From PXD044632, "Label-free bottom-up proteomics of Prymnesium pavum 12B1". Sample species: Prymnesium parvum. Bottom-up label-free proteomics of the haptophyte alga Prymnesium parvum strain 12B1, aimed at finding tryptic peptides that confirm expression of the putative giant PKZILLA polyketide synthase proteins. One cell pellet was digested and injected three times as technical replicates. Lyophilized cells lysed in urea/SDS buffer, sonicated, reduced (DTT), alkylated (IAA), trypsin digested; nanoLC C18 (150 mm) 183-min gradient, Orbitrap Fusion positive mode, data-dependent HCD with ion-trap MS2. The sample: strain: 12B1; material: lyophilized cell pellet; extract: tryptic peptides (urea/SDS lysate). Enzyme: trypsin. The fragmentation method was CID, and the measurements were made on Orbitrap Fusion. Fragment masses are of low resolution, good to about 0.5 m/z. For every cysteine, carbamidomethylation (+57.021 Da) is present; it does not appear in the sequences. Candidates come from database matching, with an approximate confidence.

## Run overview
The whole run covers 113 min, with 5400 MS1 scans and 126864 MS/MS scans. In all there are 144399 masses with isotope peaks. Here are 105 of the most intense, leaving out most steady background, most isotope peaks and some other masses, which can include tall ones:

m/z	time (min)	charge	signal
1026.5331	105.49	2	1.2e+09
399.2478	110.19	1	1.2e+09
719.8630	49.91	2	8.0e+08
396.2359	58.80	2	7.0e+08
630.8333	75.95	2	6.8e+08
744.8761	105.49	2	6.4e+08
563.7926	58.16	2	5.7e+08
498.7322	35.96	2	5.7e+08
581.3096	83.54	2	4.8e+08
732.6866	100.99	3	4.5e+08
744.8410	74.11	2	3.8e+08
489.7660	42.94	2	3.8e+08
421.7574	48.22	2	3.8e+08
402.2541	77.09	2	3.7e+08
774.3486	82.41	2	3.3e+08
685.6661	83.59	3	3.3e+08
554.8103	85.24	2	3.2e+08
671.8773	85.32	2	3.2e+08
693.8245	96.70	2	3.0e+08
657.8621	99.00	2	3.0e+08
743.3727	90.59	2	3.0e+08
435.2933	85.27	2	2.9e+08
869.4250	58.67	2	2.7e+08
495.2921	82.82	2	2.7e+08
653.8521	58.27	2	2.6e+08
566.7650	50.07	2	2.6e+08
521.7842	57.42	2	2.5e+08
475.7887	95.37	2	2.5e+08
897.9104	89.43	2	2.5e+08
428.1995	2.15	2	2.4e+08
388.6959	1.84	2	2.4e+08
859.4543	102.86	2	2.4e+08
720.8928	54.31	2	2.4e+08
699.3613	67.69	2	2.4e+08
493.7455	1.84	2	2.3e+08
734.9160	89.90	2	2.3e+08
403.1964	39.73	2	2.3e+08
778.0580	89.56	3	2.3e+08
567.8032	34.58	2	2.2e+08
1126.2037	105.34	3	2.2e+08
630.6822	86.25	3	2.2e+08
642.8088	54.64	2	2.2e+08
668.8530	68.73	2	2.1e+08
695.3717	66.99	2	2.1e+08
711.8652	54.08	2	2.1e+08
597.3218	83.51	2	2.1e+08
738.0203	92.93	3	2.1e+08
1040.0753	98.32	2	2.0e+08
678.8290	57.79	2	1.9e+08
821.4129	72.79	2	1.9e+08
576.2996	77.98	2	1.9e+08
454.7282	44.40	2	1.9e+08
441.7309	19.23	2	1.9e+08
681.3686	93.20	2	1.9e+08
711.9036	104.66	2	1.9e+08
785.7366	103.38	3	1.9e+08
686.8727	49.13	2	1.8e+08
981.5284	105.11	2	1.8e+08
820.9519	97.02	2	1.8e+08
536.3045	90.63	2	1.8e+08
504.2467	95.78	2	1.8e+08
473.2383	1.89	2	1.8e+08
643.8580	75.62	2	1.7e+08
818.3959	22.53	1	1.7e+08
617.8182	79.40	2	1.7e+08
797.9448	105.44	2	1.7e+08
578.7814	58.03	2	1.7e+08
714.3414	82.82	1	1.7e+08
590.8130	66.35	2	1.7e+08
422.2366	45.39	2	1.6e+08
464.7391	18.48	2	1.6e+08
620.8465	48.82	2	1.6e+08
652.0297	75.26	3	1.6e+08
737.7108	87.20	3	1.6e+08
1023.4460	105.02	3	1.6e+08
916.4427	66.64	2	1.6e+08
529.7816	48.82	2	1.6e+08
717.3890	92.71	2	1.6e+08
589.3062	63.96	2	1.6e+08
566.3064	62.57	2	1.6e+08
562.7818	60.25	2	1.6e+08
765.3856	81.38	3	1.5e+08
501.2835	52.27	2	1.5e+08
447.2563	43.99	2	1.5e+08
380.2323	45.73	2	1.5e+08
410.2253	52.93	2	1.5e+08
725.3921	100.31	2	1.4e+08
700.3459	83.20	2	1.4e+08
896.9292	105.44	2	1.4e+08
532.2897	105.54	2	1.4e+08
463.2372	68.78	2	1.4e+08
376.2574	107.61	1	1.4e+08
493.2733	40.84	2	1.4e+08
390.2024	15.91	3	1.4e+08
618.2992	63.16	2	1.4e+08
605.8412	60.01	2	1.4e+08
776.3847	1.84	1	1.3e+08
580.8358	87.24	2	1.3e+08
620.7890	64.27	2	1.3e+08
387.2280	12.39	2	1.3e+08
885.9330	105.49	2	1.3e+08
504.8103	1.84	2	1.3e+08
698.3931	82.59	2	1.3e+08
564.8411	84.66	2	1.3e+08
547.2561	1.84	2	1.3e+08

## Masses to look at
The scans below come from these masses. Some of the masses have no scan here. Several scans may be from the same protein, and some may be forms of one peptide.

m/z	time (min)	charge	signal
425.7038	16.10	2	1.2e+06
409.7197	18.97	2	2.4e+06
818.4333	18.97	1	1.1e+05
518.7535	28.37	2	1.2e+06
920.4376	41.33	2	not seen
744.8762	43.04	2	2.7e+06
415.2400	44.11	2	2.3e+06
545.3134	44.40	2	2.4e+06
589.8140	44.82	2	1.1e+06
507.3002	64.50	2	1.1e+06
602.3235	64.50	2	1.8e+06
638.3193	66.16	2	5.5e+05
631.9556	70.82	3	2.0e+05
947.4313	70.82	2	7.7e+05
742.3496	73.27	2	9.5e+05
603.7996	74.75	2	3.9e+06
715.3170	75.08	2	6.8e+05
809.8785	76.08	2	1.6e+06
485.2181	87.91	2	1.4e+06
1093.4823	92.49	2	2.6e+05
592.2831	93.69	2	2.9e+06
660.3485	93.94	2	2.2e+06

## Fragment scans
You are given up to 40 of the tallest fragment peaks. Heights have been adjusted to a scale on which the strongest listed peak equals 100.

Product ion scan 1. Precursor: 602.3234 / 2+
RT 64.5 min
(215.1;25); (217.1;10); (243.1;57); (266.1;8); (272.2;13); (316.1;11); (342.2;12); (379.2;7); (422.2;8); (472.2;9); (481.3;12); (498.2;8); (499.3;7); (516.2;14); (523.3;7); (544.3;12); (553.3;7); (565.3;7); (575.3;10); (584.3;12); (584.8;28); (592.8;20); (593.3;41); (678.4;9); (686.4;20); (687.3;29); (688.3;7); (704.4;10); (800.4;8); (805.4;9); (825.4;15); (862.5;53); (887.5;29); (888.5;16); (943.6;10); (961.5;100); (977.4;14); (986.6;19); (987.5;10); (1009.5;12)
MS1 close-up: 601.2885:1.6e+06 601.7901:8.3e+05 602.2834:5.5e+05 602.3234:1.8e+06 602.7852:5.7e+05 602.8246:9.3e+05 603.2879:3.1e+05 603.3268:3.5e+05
Rank 1: LEVGTETLVDK [almost certain, 99%]
Labelled peaks: 215.1 a2, 243.1 b2, 342.2 b3, 472.2 a5 or y9-H2O 2+, 481.3 y9 2+, 575.3 y5, 593.3 parent-H2O 2+, 686.4 y6-H2O, 687.3 y6-NH3, 688.3 y6-NH3 13C, 704.4 y6, 805.4 y7, 825.4 b8-H2O, 862.5 y8, 961.5 y9

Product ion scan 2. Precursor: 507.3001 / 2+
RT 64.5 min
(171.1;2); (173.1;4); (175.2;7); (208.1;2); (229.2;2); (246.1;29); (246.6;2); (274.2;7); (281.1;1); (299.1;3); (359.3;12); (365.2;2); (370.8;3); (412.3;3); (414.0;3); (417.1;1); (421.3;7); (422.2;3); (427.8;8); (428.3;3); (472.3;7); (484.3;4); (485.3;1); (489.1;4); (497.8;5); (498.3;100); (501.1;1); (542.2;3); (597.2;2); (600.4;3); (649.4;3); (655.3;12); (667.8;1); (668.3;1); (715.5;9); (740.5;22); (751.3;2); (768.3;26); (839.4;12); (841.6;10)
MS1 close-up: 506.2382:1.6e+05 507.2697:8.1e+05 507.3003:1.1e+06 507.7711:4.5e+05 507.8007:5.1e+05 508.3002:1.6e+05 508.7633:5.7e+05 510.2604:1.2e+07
Rank 1: TATPLILER [almost certain, 98%]
Labelled peaks: 173.1 b2, 175.2 y1, 246.1 a3, 274.2 b3, 370.8 y6 2+, 412.3 y7-H2O 2+, 421.3 y7 2+, 484.3 b5, 485.3 b5 13C, 498.3 parent-H2O 2+, 740.5 y6, 839.4 b8, 841.6 y7

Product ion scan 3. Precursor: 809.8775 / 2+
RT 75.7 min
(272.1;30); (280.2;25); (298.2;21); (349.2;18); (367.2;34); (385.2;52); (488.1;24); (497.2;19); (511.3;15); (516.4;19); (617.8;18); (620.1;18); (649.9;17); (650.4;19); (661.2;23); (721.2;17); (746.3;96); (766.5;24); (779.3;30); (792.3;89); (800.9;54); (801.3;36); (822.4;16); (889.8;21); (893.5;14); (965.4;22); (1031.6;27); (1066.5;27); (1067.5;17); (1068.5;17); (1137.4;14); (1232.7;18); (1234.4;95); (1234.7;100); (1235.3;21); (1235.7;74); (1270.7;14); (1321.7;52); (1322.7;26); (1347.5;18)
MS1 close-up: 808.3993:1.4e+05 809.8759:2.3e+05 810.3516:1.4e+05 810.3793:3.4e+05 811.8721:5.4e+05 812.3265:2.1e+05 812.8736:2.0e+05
Rank 1: SPLSPATWTAEEDSK [almost certain, 99%]
Labelled peaks: 280.2 b3-H2O, 298.2 b3, 349.2 y3, 367.2 b4-H2O, 385.2 b4, 617.8 y11 2+, 661.2 y12 2+ or y6-NH3, 766.5 y14 2+, 779.3 y7, 800.9 parent-H2O 2+, 822.4 b8-H2O, 965.4 y8, 1066.5 y9, 1067.5 y9 13C, 1137.4 y10, 1234.7 y11, 1270.7 b12, 1321.7 y12, 1322.7 y12 13C

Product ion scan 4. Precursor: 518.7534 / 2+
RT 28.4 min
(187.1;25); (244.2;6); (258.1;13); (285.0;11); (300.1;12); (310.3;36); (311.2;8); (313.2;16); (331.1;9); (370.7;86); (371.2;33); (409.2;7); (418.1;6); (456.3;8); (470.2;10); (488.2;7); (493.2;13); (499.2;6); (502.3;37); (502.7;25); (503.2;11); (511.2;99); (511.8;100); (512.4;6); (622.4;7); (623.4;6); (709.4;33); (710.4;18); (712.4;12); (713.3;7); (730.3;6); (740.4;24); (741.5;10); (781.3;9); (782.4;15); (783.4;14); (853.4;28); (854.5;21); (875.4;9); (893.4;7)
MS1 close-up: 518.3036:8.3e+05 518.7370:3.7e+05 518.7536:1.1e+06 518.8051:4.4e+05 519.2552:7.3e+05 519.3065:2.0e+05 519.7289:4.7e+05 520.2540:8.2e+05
Rank 1: unassigned

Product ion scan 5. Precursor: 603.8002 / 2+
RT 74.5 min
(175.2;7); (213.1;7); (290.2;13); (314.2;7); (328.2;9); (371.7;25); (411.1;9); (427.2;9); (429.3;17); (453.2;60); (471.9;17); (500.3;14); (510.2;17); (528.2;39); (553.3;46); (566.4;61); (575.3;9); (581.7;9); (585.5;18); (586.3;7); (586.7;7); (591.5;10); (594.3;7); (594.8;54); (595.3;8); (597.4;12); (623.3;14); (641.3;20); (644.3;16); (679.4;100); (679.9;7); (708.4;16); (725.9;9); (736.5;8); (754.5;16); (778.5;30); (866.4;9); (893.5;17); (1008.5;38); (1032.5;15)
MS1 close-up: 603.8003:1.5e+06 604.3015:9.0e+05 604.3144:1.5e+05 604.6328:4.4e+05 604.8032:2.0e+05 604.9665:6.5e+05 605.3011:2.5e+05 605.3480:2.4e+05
Rank 1: TPDDVLLYDR [almost certain, 99%]
Labelled peaks: 175.2 y1, 290.2 y2, 314.2 b3, 411.1 b4-H2O, 429.3 b4, 453.2 y3, 500.3 a5, 510.2 b5-H2O, 528.2 b5, 553.3 y9 2+, 566.4 y4, 594.8 parent-H2O 2+, 623.3 b6-H2O, 641.3 b6, 679.4 y5, 736.5 b7-H2O, 754.5 b7, 778.5 y6, 893.5 y7, 1008.5 y8, 1032.5 b9

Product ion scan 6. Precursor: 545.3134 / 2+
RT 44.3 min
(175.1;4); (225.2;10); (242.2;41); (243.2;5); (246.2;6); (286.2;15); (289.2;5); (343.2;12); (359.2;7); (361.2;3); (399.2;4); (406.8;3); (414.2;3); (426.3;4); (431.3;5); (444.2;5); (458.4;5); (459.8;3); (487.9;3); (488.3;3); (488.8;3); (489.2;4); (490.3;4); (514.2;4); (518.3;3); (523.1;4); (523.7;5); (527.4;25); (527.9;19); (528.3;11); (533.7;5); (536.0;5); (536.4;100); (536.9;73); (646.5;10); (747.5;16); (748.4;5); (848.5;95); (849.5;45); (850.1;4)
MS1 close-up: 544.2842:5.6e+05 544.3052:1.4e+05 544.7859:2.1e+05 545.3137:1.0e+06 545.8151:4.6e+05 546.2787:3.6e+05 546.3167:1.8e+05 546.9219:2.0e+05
Rank 1: IQTTTSVLAR [almost certain, 99%]
Labelled peaks: 175.1 y1, 225.2 b2-NH3, 242.2 b2, 246.2 y2, 343.2 b3, 359.2 y3, 426.3 b4-H2O, 444.2 b4, 458.4 y4, 527.4 b5-H2O or y5-H2O, 536.4 parent-H2O 2+, 646.5 y6, 747.5 y7, 748.4 y7 13C, 848.5 y8, 849.5 y8 13C

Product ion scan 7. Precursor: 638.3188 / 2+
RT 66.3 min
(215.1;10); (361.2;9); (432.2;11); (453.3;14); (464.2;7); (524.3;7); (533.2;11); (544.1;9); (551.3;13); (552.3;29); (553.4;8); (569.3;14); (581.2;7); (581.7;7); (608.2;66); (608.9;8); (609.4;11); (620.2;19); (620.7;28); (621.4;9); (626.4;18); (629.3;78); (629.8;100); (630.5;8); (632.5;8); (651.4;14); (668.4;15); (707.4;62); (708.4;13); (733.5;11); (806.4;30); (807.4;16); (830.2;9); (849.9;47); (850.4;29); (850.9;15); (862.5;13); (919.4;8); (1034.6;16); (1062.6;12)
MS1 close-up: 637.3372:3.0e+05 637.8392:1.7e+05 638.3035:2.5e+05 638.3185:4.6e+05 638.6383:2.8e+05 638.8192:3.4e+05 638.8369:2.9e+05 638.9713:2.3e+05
Rank 1: QLDLVVGSCER [almost certain, 99%]
Labelled peaks: 453.3 b4-NH3, 464.2 y3, 533.2 y4-H2O, 551.3 y4, 552.3 b5-NH3, 553.4 b5-NH3 13C, 569.3 b5, 608.2 y5, 629.3 parent-H2O 2+, 651.4 b6-NH3, 668.4 b6, 707.4 y6, 708.4 y6 13C, 806.4 y7, 807.4 y7 13C, 919.4 y8, 1034.6 y9

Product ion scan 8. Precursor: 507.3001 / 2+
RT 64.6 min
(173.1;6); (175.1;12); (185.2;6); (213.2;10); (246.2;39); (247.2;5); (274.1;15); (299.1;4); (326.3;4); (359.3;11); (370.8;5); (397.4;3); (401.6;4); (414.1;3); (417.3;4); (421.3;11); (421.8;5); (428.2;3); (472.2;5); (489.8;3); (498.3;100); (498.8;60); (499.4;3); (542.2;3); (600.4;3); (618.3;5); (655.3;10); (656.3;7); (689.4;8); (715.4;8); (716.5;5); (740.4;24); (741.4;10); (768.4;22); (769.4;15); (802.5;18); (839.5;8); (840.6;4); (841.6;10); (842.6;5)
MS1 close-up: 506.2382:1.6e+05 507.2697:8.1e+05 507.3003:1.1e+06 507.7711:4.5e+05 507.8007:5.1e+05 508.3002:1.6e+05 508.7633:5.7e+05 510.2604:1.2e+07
Same precursor as scan 2 and at about the same time. Recurring here: scan 2's b2, b3, b8, y1, y6, y6 2+, y7 and y7 2+.
Rank 1: TATPLILER [highly likely, 95%]
Labelled peaks: 173.1 b2, 175.1 y1, 246.2 a3, 274.1 b3, 370.8 y6 2+, 417.3 y3, 421.3 y7 2+, 498.3 parent-H2O 2+, 740.4 y6, 741.4 y6 13C, 839.5 b8, 840.6 b8 13C, 841.6 y7, 842.6 y7 13C

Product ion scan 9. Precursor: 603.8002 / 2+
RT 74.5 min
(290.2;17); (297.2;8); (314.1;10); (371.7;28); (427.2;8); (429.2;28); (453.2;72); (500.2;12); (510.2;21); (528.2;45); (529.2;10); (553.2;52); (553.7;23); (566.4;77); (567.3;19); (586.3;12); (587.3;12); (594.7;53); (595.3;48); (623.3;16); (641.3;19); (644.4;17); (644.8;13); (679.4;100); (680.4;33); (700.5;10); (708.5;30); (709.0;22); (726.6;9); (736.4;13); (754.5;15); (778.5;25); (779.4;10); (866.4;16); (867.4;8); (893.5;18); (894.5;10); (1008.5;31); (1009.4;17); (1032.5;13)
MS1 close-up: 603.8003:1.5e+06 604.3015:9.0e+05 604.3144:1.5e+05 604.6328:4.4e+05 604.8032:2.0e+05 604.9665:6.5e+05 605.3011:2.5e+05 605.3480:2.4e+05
The same precursor as scan 5 and at about the same time. Recurring here: that scan's y2, y3, y4, y5, y6, y7, y8 and y9 2+.
Rank 1: TPDDVLLYDR [almost certain, 99%]
Labelled peaks: 290.2 y2, 297.2 b3-NH3, 314.1 b3, 429.2 b4, 453.2 y3, 510.2 b5-H2O, 528.2 b5, 529.2 b5 13C, 553.2 y9 2+, 566.4 y4, 567.3 y4 13C, 594.7 parent-H2O 2+, 623.3 b6-H2O, 641.3 b6, 679.4 y5, 680.4 y5 13C, 736.4 b7-H2O, 754.5 b7, 778.5 y6, 779.4 y6 13C, 893.5 y7, 894.5 y7 13C, 1008.5 y8, 1009.4 y8 13C, 1032.5 b9

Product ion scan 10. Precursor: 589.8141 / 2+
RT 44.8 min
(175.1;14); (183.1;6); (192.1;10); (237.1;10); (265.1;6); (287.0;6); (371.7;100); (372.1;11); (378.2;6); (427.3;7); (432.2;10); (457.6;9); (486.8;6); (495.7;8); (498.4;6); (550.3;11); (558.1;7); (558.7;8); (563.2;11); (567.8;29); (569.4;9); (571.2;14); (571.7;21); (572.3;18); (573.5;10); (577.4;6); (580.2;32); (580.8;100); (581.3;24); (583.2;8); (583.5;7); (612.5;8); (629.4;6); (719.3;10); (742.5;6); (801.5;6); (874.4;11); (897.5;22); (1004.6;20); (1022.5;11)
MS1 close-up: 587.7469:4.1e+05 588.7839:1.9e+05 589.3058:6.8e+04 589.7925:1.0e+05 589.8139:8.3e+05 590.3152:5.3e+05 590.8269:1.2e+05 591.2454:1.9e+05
Rank 1: unidentified

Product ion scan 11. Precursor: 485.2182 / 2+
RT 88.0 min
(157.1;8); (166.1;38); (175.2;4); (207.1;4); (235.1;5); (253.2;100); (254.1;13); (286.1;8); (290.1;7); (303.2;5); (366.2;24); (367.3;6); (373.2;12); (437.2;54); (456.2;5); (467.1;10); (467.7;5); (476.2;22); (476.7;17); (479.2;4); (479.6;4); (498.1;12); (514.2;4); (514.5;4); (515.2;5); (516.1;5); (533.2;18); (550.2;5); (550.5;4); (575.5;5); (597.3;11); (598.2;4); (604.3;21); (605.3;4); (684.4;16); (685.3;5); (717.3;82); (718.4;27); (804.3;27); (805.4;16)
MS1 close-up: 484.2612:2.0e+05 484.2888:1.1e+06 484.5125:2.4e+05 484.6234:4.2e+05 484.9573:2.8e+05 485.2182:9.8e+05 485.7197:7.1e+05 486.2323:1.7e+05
Rank 1: unknown

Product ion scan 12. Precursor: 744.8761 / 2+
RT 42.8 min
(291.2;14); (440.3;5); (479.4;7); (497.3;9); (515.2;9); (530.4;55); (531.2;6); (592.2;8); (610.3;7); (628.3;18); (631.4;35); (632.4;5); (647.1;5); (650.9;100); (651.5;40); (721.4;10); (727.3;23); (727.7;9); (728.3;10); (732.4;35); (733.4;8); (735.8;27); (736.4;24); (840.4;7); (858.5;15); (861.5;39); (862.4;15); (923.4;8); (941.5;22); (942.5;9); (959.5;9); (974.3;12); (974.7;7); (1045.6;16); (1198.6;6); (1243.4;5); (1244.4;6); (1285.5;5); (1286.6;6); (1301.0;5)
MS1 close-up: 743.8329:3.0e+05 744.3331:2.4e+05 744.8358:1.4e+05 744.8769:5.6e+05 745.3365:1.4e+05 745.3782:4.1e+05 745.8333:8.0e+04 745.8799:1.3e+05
Rank 1: STPSAALETTPAASGK [almost certain, 99%]
Labelled peaks: 291.2 y3, 497.3 b6-H2O, 515.2 b6, 530.4 y6, 531.2 y6 13C, 610.3 b7-H2O, 628.3 b7, 631.4 y7, 632.4 y7 13C, 650.9 y14 2+, 732.4 y8, 733.4 y8 13C, 735.8 parent-H2O 2+, 840.4 b9-H2O, 858.5 b9, 861.5 y9, 862.4 y9 13C, 941.5 b10-H2O, 942.5 b10-H2O 13C, 959.5 b10, 974.7 y10, 1045.6 y11, 1198.6 b13, 1285.5 b14

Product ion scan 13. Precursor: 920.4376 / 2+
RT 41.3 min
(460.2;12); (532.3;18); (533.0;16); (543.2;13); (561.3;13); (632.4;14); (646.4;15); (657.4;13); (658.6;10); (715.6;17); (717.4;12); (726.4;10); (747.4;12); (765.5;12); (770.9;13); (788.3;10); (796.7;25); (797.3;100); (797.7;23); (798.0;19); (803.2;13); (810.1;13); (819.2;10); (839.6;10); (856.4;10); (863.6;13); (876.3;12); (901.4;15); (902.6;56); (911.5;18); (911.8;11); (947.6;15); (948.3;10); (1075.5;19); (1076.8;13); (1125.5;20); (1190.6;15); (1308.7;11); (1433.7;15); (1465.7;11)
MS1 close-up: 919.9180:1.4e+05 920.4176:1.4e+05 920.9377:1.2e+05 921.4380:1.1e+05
Rank 1: YATATAADTVNDRDVEK [highly likely, 90%]
Labelled peaks: 561.3 b6-H2O, 632.4 b7-H2O, 646.4 y5, 717.4 y13 2+, 747.4 b8-H2O, 765.5 b8, 911.5 parent-H2O 2+, 947.6 b10-H2O, 1075.5 y9, 1190.6 y10, 1433.7 y13, 1465.7 b14

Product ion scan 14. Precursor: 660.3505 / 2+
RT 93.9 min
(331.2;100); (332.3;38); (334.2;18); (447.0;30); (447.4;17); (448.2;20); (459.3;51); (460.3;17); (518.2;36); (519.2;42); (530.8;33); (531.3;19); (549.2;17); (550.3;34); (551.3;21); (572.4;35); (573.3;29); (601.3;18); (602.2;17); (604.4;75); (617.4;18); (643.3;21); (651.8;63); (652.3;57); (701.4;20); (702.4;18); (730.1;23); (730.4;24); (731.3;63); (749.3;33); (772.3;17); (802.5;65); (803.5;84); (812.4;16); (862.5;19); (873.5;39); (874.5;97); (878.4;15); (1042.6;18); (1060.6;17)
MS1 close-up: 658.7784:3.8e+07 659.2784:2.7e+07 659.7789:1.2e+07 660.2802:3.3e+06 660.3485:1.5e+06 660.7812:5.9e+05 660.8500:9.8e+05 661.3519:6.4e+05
Rank 1: [Acetyl]-AFWATEIKPSK [almost certain, 99%]
Labelled peaks: 331.2 y3, 447.4 b3, 459.3 y4, 460.3 y4 13C, 518.2 b4, 572.4 y5, 601.3 b5-H2O, 651.8 parent-H2O 2+, 652.3 parent-NH3 2+, 701.4 y6, 802.5 y7, 873.5 y8, 1042.6 y9-NH3

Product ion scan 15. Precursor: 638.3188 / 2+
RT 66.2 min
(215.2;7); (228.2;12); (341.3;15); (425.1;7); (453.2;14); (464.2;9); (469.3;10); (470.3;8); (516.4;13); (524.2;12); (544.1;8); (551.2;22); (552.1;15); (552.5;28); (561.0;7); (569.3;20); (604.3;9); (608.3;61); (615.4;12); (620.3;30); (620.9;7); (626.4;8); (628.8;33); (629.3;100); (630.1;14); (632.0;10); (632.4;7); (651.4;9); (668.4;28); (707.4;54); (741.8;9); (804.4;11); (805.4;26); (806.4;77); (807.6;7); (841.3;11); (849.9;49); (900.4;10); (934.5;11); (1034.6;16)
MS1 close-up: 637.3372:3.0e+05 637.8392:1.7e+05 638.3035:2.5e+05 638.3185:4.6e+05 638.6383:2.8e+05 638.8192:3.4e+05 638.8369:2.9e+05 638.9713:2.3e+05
Same precursor as scan 7 and at about the same time. Recurring here: that scan's b5, b6, y3, y4, y5, y6, y7 and y9.
Rank 1: QLDLVVGSCER [almost certain, 99%]
Labelled peaks: 453.2 b4-NH3, 464.2 y3, 470.3 b4, 551.2 y4, 569.3 b5, 608.3 y5, 629.3 parent-H2O 2+, 651.4 b6-NH3, 668.4 b6, 707.4 y6, 806.4 y7, 807.6 y7 13C, 1034.6 y9

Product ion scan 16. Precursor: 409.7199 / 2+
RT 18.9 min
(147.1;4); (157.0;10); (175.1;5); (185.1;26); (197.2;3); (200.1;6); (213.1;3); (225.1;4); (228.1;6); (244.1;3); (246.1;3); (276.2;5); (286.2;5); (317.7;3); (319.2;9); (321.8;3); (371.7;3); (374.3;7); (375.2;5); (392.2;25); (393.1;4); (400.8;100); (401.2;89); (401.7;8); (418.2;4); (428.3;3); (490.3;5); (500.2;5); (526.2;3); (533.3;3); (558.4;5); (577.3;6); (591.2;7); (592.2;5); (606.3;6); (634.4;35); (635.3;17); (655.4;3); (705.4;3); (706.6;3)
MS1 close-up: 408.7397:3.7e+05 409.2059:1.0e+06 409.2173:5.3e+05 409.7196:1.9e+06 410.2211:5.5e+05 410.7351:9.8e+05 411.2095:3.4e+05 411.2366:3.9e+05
Rank 1: IATDVGSR [almost certain, 99%]
Labelled peaks: 157.0 a2 or y1-H2O, 175.1 y1, 185.1 b2, 244.1 y2-H2O, 286.2 b3, 317.7 y6 2+, 319.2 y3, 400.8 parent-H2O 2+, 418.2 y4, 500.2 b5, 533.3 y5, 634.4 y6, 635.3 y6 13C, 705.4 y7

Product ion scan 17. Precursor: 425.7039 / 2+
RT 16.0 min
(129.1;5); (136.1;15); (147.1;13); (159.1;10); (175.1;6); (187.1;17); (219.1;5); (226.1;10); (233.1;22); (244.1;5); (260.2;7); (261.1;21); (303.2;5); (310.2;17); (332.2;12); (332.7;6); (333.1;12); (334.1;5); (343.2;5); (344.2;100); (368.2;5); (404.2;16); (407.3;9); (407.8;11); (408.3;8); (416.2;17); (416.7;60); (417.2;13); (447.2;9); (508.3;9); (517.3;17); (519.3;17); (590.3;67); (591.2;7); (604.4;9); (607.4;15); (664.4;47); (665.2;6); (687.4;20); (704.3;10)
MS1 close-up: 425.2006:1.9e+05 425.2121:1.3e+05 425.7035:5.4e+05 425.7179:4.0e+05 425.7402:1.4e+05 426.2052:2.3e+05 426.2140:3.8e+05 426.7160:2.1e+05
Rank 1: YPADTAGR [almost certain, 99%]
Labelled peaks: 175.1 y1, 233.1 a2, 244.1 b2-NH3, 260.2 y5 2+, 261.1 b2, 303.2 y3, 332.2 b3, 344.2 y7 2+, 404.2 y4, 416.7 parent-H2O 2+, 447.2 b4, 519.3 y5, 590.3 y6, 591.2 y6 13C, 687.4 y7

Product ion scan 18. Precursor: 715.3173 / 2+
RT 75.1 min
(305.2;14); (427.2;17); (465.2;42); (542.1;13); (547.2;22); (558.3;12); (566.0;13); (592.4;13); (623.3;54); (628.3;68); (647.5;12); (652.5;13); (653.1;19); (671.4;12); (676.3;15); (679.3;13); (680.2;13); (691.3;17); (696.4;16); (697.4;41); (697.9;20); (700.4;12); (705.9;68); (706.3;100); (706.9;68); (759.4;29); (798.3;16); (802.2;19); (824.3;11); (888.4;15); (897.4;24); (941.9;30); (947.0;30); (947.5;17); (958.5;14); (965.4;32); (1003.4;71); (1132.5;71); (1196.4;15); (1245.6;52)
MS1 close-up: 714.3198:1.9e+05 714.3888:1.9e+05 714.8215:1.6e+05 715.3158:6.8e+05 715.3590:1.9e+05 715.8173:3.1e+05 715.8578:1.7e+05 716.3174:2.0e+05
Rank 1: ALLEDEMYCASK [almost certain, 99%]
Labelled peaks: 305.2 y3, 427.2 b4, 465.2 y4, 623.3 y10 2+, 628.3 y5, 671.4 b6, 706.3 parent-H2O 2+, 759.4 y6, 802.2 b7, 888.4 y7, 947.5 b8-H2O, 965.4 b8, 1003.4 y8, 1132.5 y9, 1196.4 b10, 1245.6 y10

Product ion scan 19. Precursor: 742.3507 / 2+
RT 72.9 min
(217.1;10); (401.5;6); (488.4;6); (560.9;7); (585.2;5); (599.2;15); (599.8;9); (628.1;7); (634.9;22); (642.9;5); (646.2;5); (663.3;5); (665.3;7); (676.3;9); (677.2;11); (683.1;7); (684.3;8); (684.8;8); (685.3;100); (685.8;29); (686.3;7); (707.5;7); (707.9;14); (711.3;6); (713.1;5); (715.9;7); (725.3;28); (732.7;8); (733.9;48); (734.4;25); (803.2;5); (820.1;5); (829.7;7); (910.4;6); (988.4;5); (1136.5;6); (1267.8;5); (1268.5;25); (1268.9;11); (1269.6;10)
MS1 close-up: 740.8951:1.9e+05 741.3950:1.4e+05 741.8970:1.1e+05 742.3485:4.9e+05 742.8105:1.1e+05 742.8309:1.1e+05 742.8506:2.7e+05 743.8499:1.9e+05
Rank 1: no peptide assigned

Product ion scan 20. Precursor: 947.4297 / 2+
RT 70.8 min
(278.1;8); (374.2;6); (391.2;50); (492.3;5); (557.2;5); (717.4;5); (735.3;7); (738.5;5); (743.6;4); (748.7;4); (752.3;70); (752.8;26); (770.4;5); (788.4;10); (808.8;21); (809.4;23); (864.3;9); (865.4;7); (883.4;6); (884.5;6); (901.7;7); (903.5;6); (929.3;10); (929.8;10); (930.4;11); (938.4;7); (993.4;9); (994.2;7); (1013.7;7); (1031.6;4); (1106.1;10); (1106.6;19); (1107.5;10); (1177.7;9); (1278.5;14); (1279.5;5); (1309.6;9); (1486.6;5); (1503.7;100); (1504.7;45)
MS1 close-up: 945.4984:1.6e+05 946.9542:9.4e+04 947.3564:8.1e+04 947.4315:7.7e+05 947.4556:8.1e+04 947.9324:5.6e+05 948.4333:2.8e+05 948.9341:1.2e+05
Rank 1: NYLPQTALEEQDGCAGK [almost certain, 99%]
Labelled peaks: 278.1 b2, 374.2 b3-NH3, 391.2 b3, 492.3 y5, 717.4 b6, 735.3 y7, 752.3 y14 2+, 770.4 b7-H2O, 788.4 b7, 809.4 y15 2+, 864.3 y8, 883.4 b8-H2O, 938.4 parent-H2O 2+, 993.4 y9, 1106.6 y10, 1107.5 y10 13C, 1177.7 y11, 1278.5 y12, 1279.5 y12 13C, 1486.6 y14-NH3, 1503.7 y14, 1504.7 y14 13C

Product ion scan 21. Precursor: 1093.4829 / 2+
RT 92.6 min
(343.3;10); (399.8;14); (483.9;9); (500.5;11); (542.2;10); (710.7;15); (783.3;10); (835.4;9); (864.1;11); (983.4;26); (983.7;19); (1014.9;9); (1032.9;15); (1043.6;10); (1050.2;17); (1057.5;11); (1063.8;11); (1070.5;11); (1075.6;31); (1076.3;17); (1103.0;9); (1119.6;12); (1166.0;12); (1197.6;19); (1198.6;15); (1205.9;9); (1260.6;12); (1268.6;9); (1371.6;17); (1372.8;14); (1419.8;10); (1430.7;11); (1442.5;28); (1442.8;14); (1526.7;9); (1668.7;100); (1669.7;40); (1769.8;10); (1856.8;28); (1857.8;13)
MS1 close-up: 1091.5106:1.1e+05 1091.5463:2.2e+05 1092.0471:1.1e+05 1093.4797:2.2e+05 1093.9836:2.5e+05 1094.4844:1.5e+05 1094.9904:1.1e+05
Rank 1: TPMSTPEASSVDSWYDSGIR [highly likely, 90%]
Labelled peaks: 983.4 y8, 1070.5 b11-H2O, 1197.6 y10, 1198.6 y10 13C, 1371.6 y12, 1372.8 y12 13C, 1442.5 y13, 1668.7 y15, 1669.7 y15 13C, 1769.8 y16, 1856.8 y17, 1857.8 y17 13C

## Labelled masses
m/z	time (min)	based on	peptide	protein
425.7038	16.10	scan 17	YPADTAGR	Myb-like domain-containing protein (A0AB34JCA4)
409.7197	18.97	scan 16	IATDVGSR	Myb-like domain-containing protein (A0AB34JCA4)
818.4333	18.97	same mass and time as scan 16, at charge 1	IATDVGSR	Myb-like domain-containing protein (A0AB34JCA4)
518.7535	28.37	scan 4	unlabelled	-
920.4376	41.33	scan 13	YATATAADTVNDRDVEK	Hydroxymethylglutaryl-CoA synthase (A0AB34J650)
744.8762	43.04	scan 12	STPSAALETTPAASGK	Myb-like domain-containing protein (A0AB34JCA4)
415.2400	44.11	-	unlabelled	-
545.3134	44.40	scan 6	IQTTTSVLAR	Hydroxymethylglutaryl-CoA synthase (A0AB34J650)
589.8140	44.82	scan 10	unlabelled	-
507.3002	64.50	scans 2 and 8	TATPLILER	Myb-like domain-containing protein (A0AB34JCA4)
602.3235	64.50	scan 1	LEVGTETLVDK	Hydroxymethylglutaryl-CoA synthase (A0AB34J650)
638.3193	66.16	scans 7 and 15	QLDLVVGSCER	Bestrophin homolog (A0AB34K3V9)
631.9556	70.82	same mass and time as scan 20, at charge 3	NYLPQTALEEQDGCAGK	Hydroxymethylglutaryl-CoA synthase (A0AB34J650)
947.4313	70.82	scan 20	NYLPQTALEEQDGCAGK	Hydroxymethylglutaryl-CoA synthase (A0AB34J650)
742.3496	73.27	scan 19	unlabelled	-
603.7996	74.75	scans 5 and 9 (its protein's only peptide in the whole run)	TPDDVLLYDR	Large ribosomal subunit protein bL28m (A0AB34JGW5) (rests on one peptide)
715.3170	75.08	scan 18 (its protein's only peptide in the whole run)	ALLEDEMYCASK	Uncharacterized protein (A0AB34ICB4) (rests on one peptide)
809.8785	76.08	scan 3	SPLSPATWTAEEDSK	Myb-like domain-containing protein (A0AB34JCA4)
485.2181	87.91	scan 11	unlabelled	-
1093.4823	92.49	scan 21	TPMSTPEASSVDSWYDSGIR	Uncharacterized protein (A0AB34IEA7)
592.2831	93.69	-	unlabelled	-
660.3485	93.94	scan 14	[Acetyl]-AFWATEIKPSK	Myb-like domain-containing protein (A0AB34JCA4)

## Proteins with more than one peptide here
- Scans 1, 6, 13 and 20: 4 peptides of Hydroxymethylglutaryl-CoA synthase (AB1Y20_005048, A0AB34J650). These scans cover residues 20-36, 80-90, 284-300 and 391-400 of its 459 residues.
- Scans 2, 3, 8, 12, 14, 16 and 17: 6 peptides of Myb-like domain-containing protein (AB1Y20_002753, A0AB34JCA4). These scans cover residues 2-21, 224-239, 251-265, 273-280 and 284-291 of its 303 residues.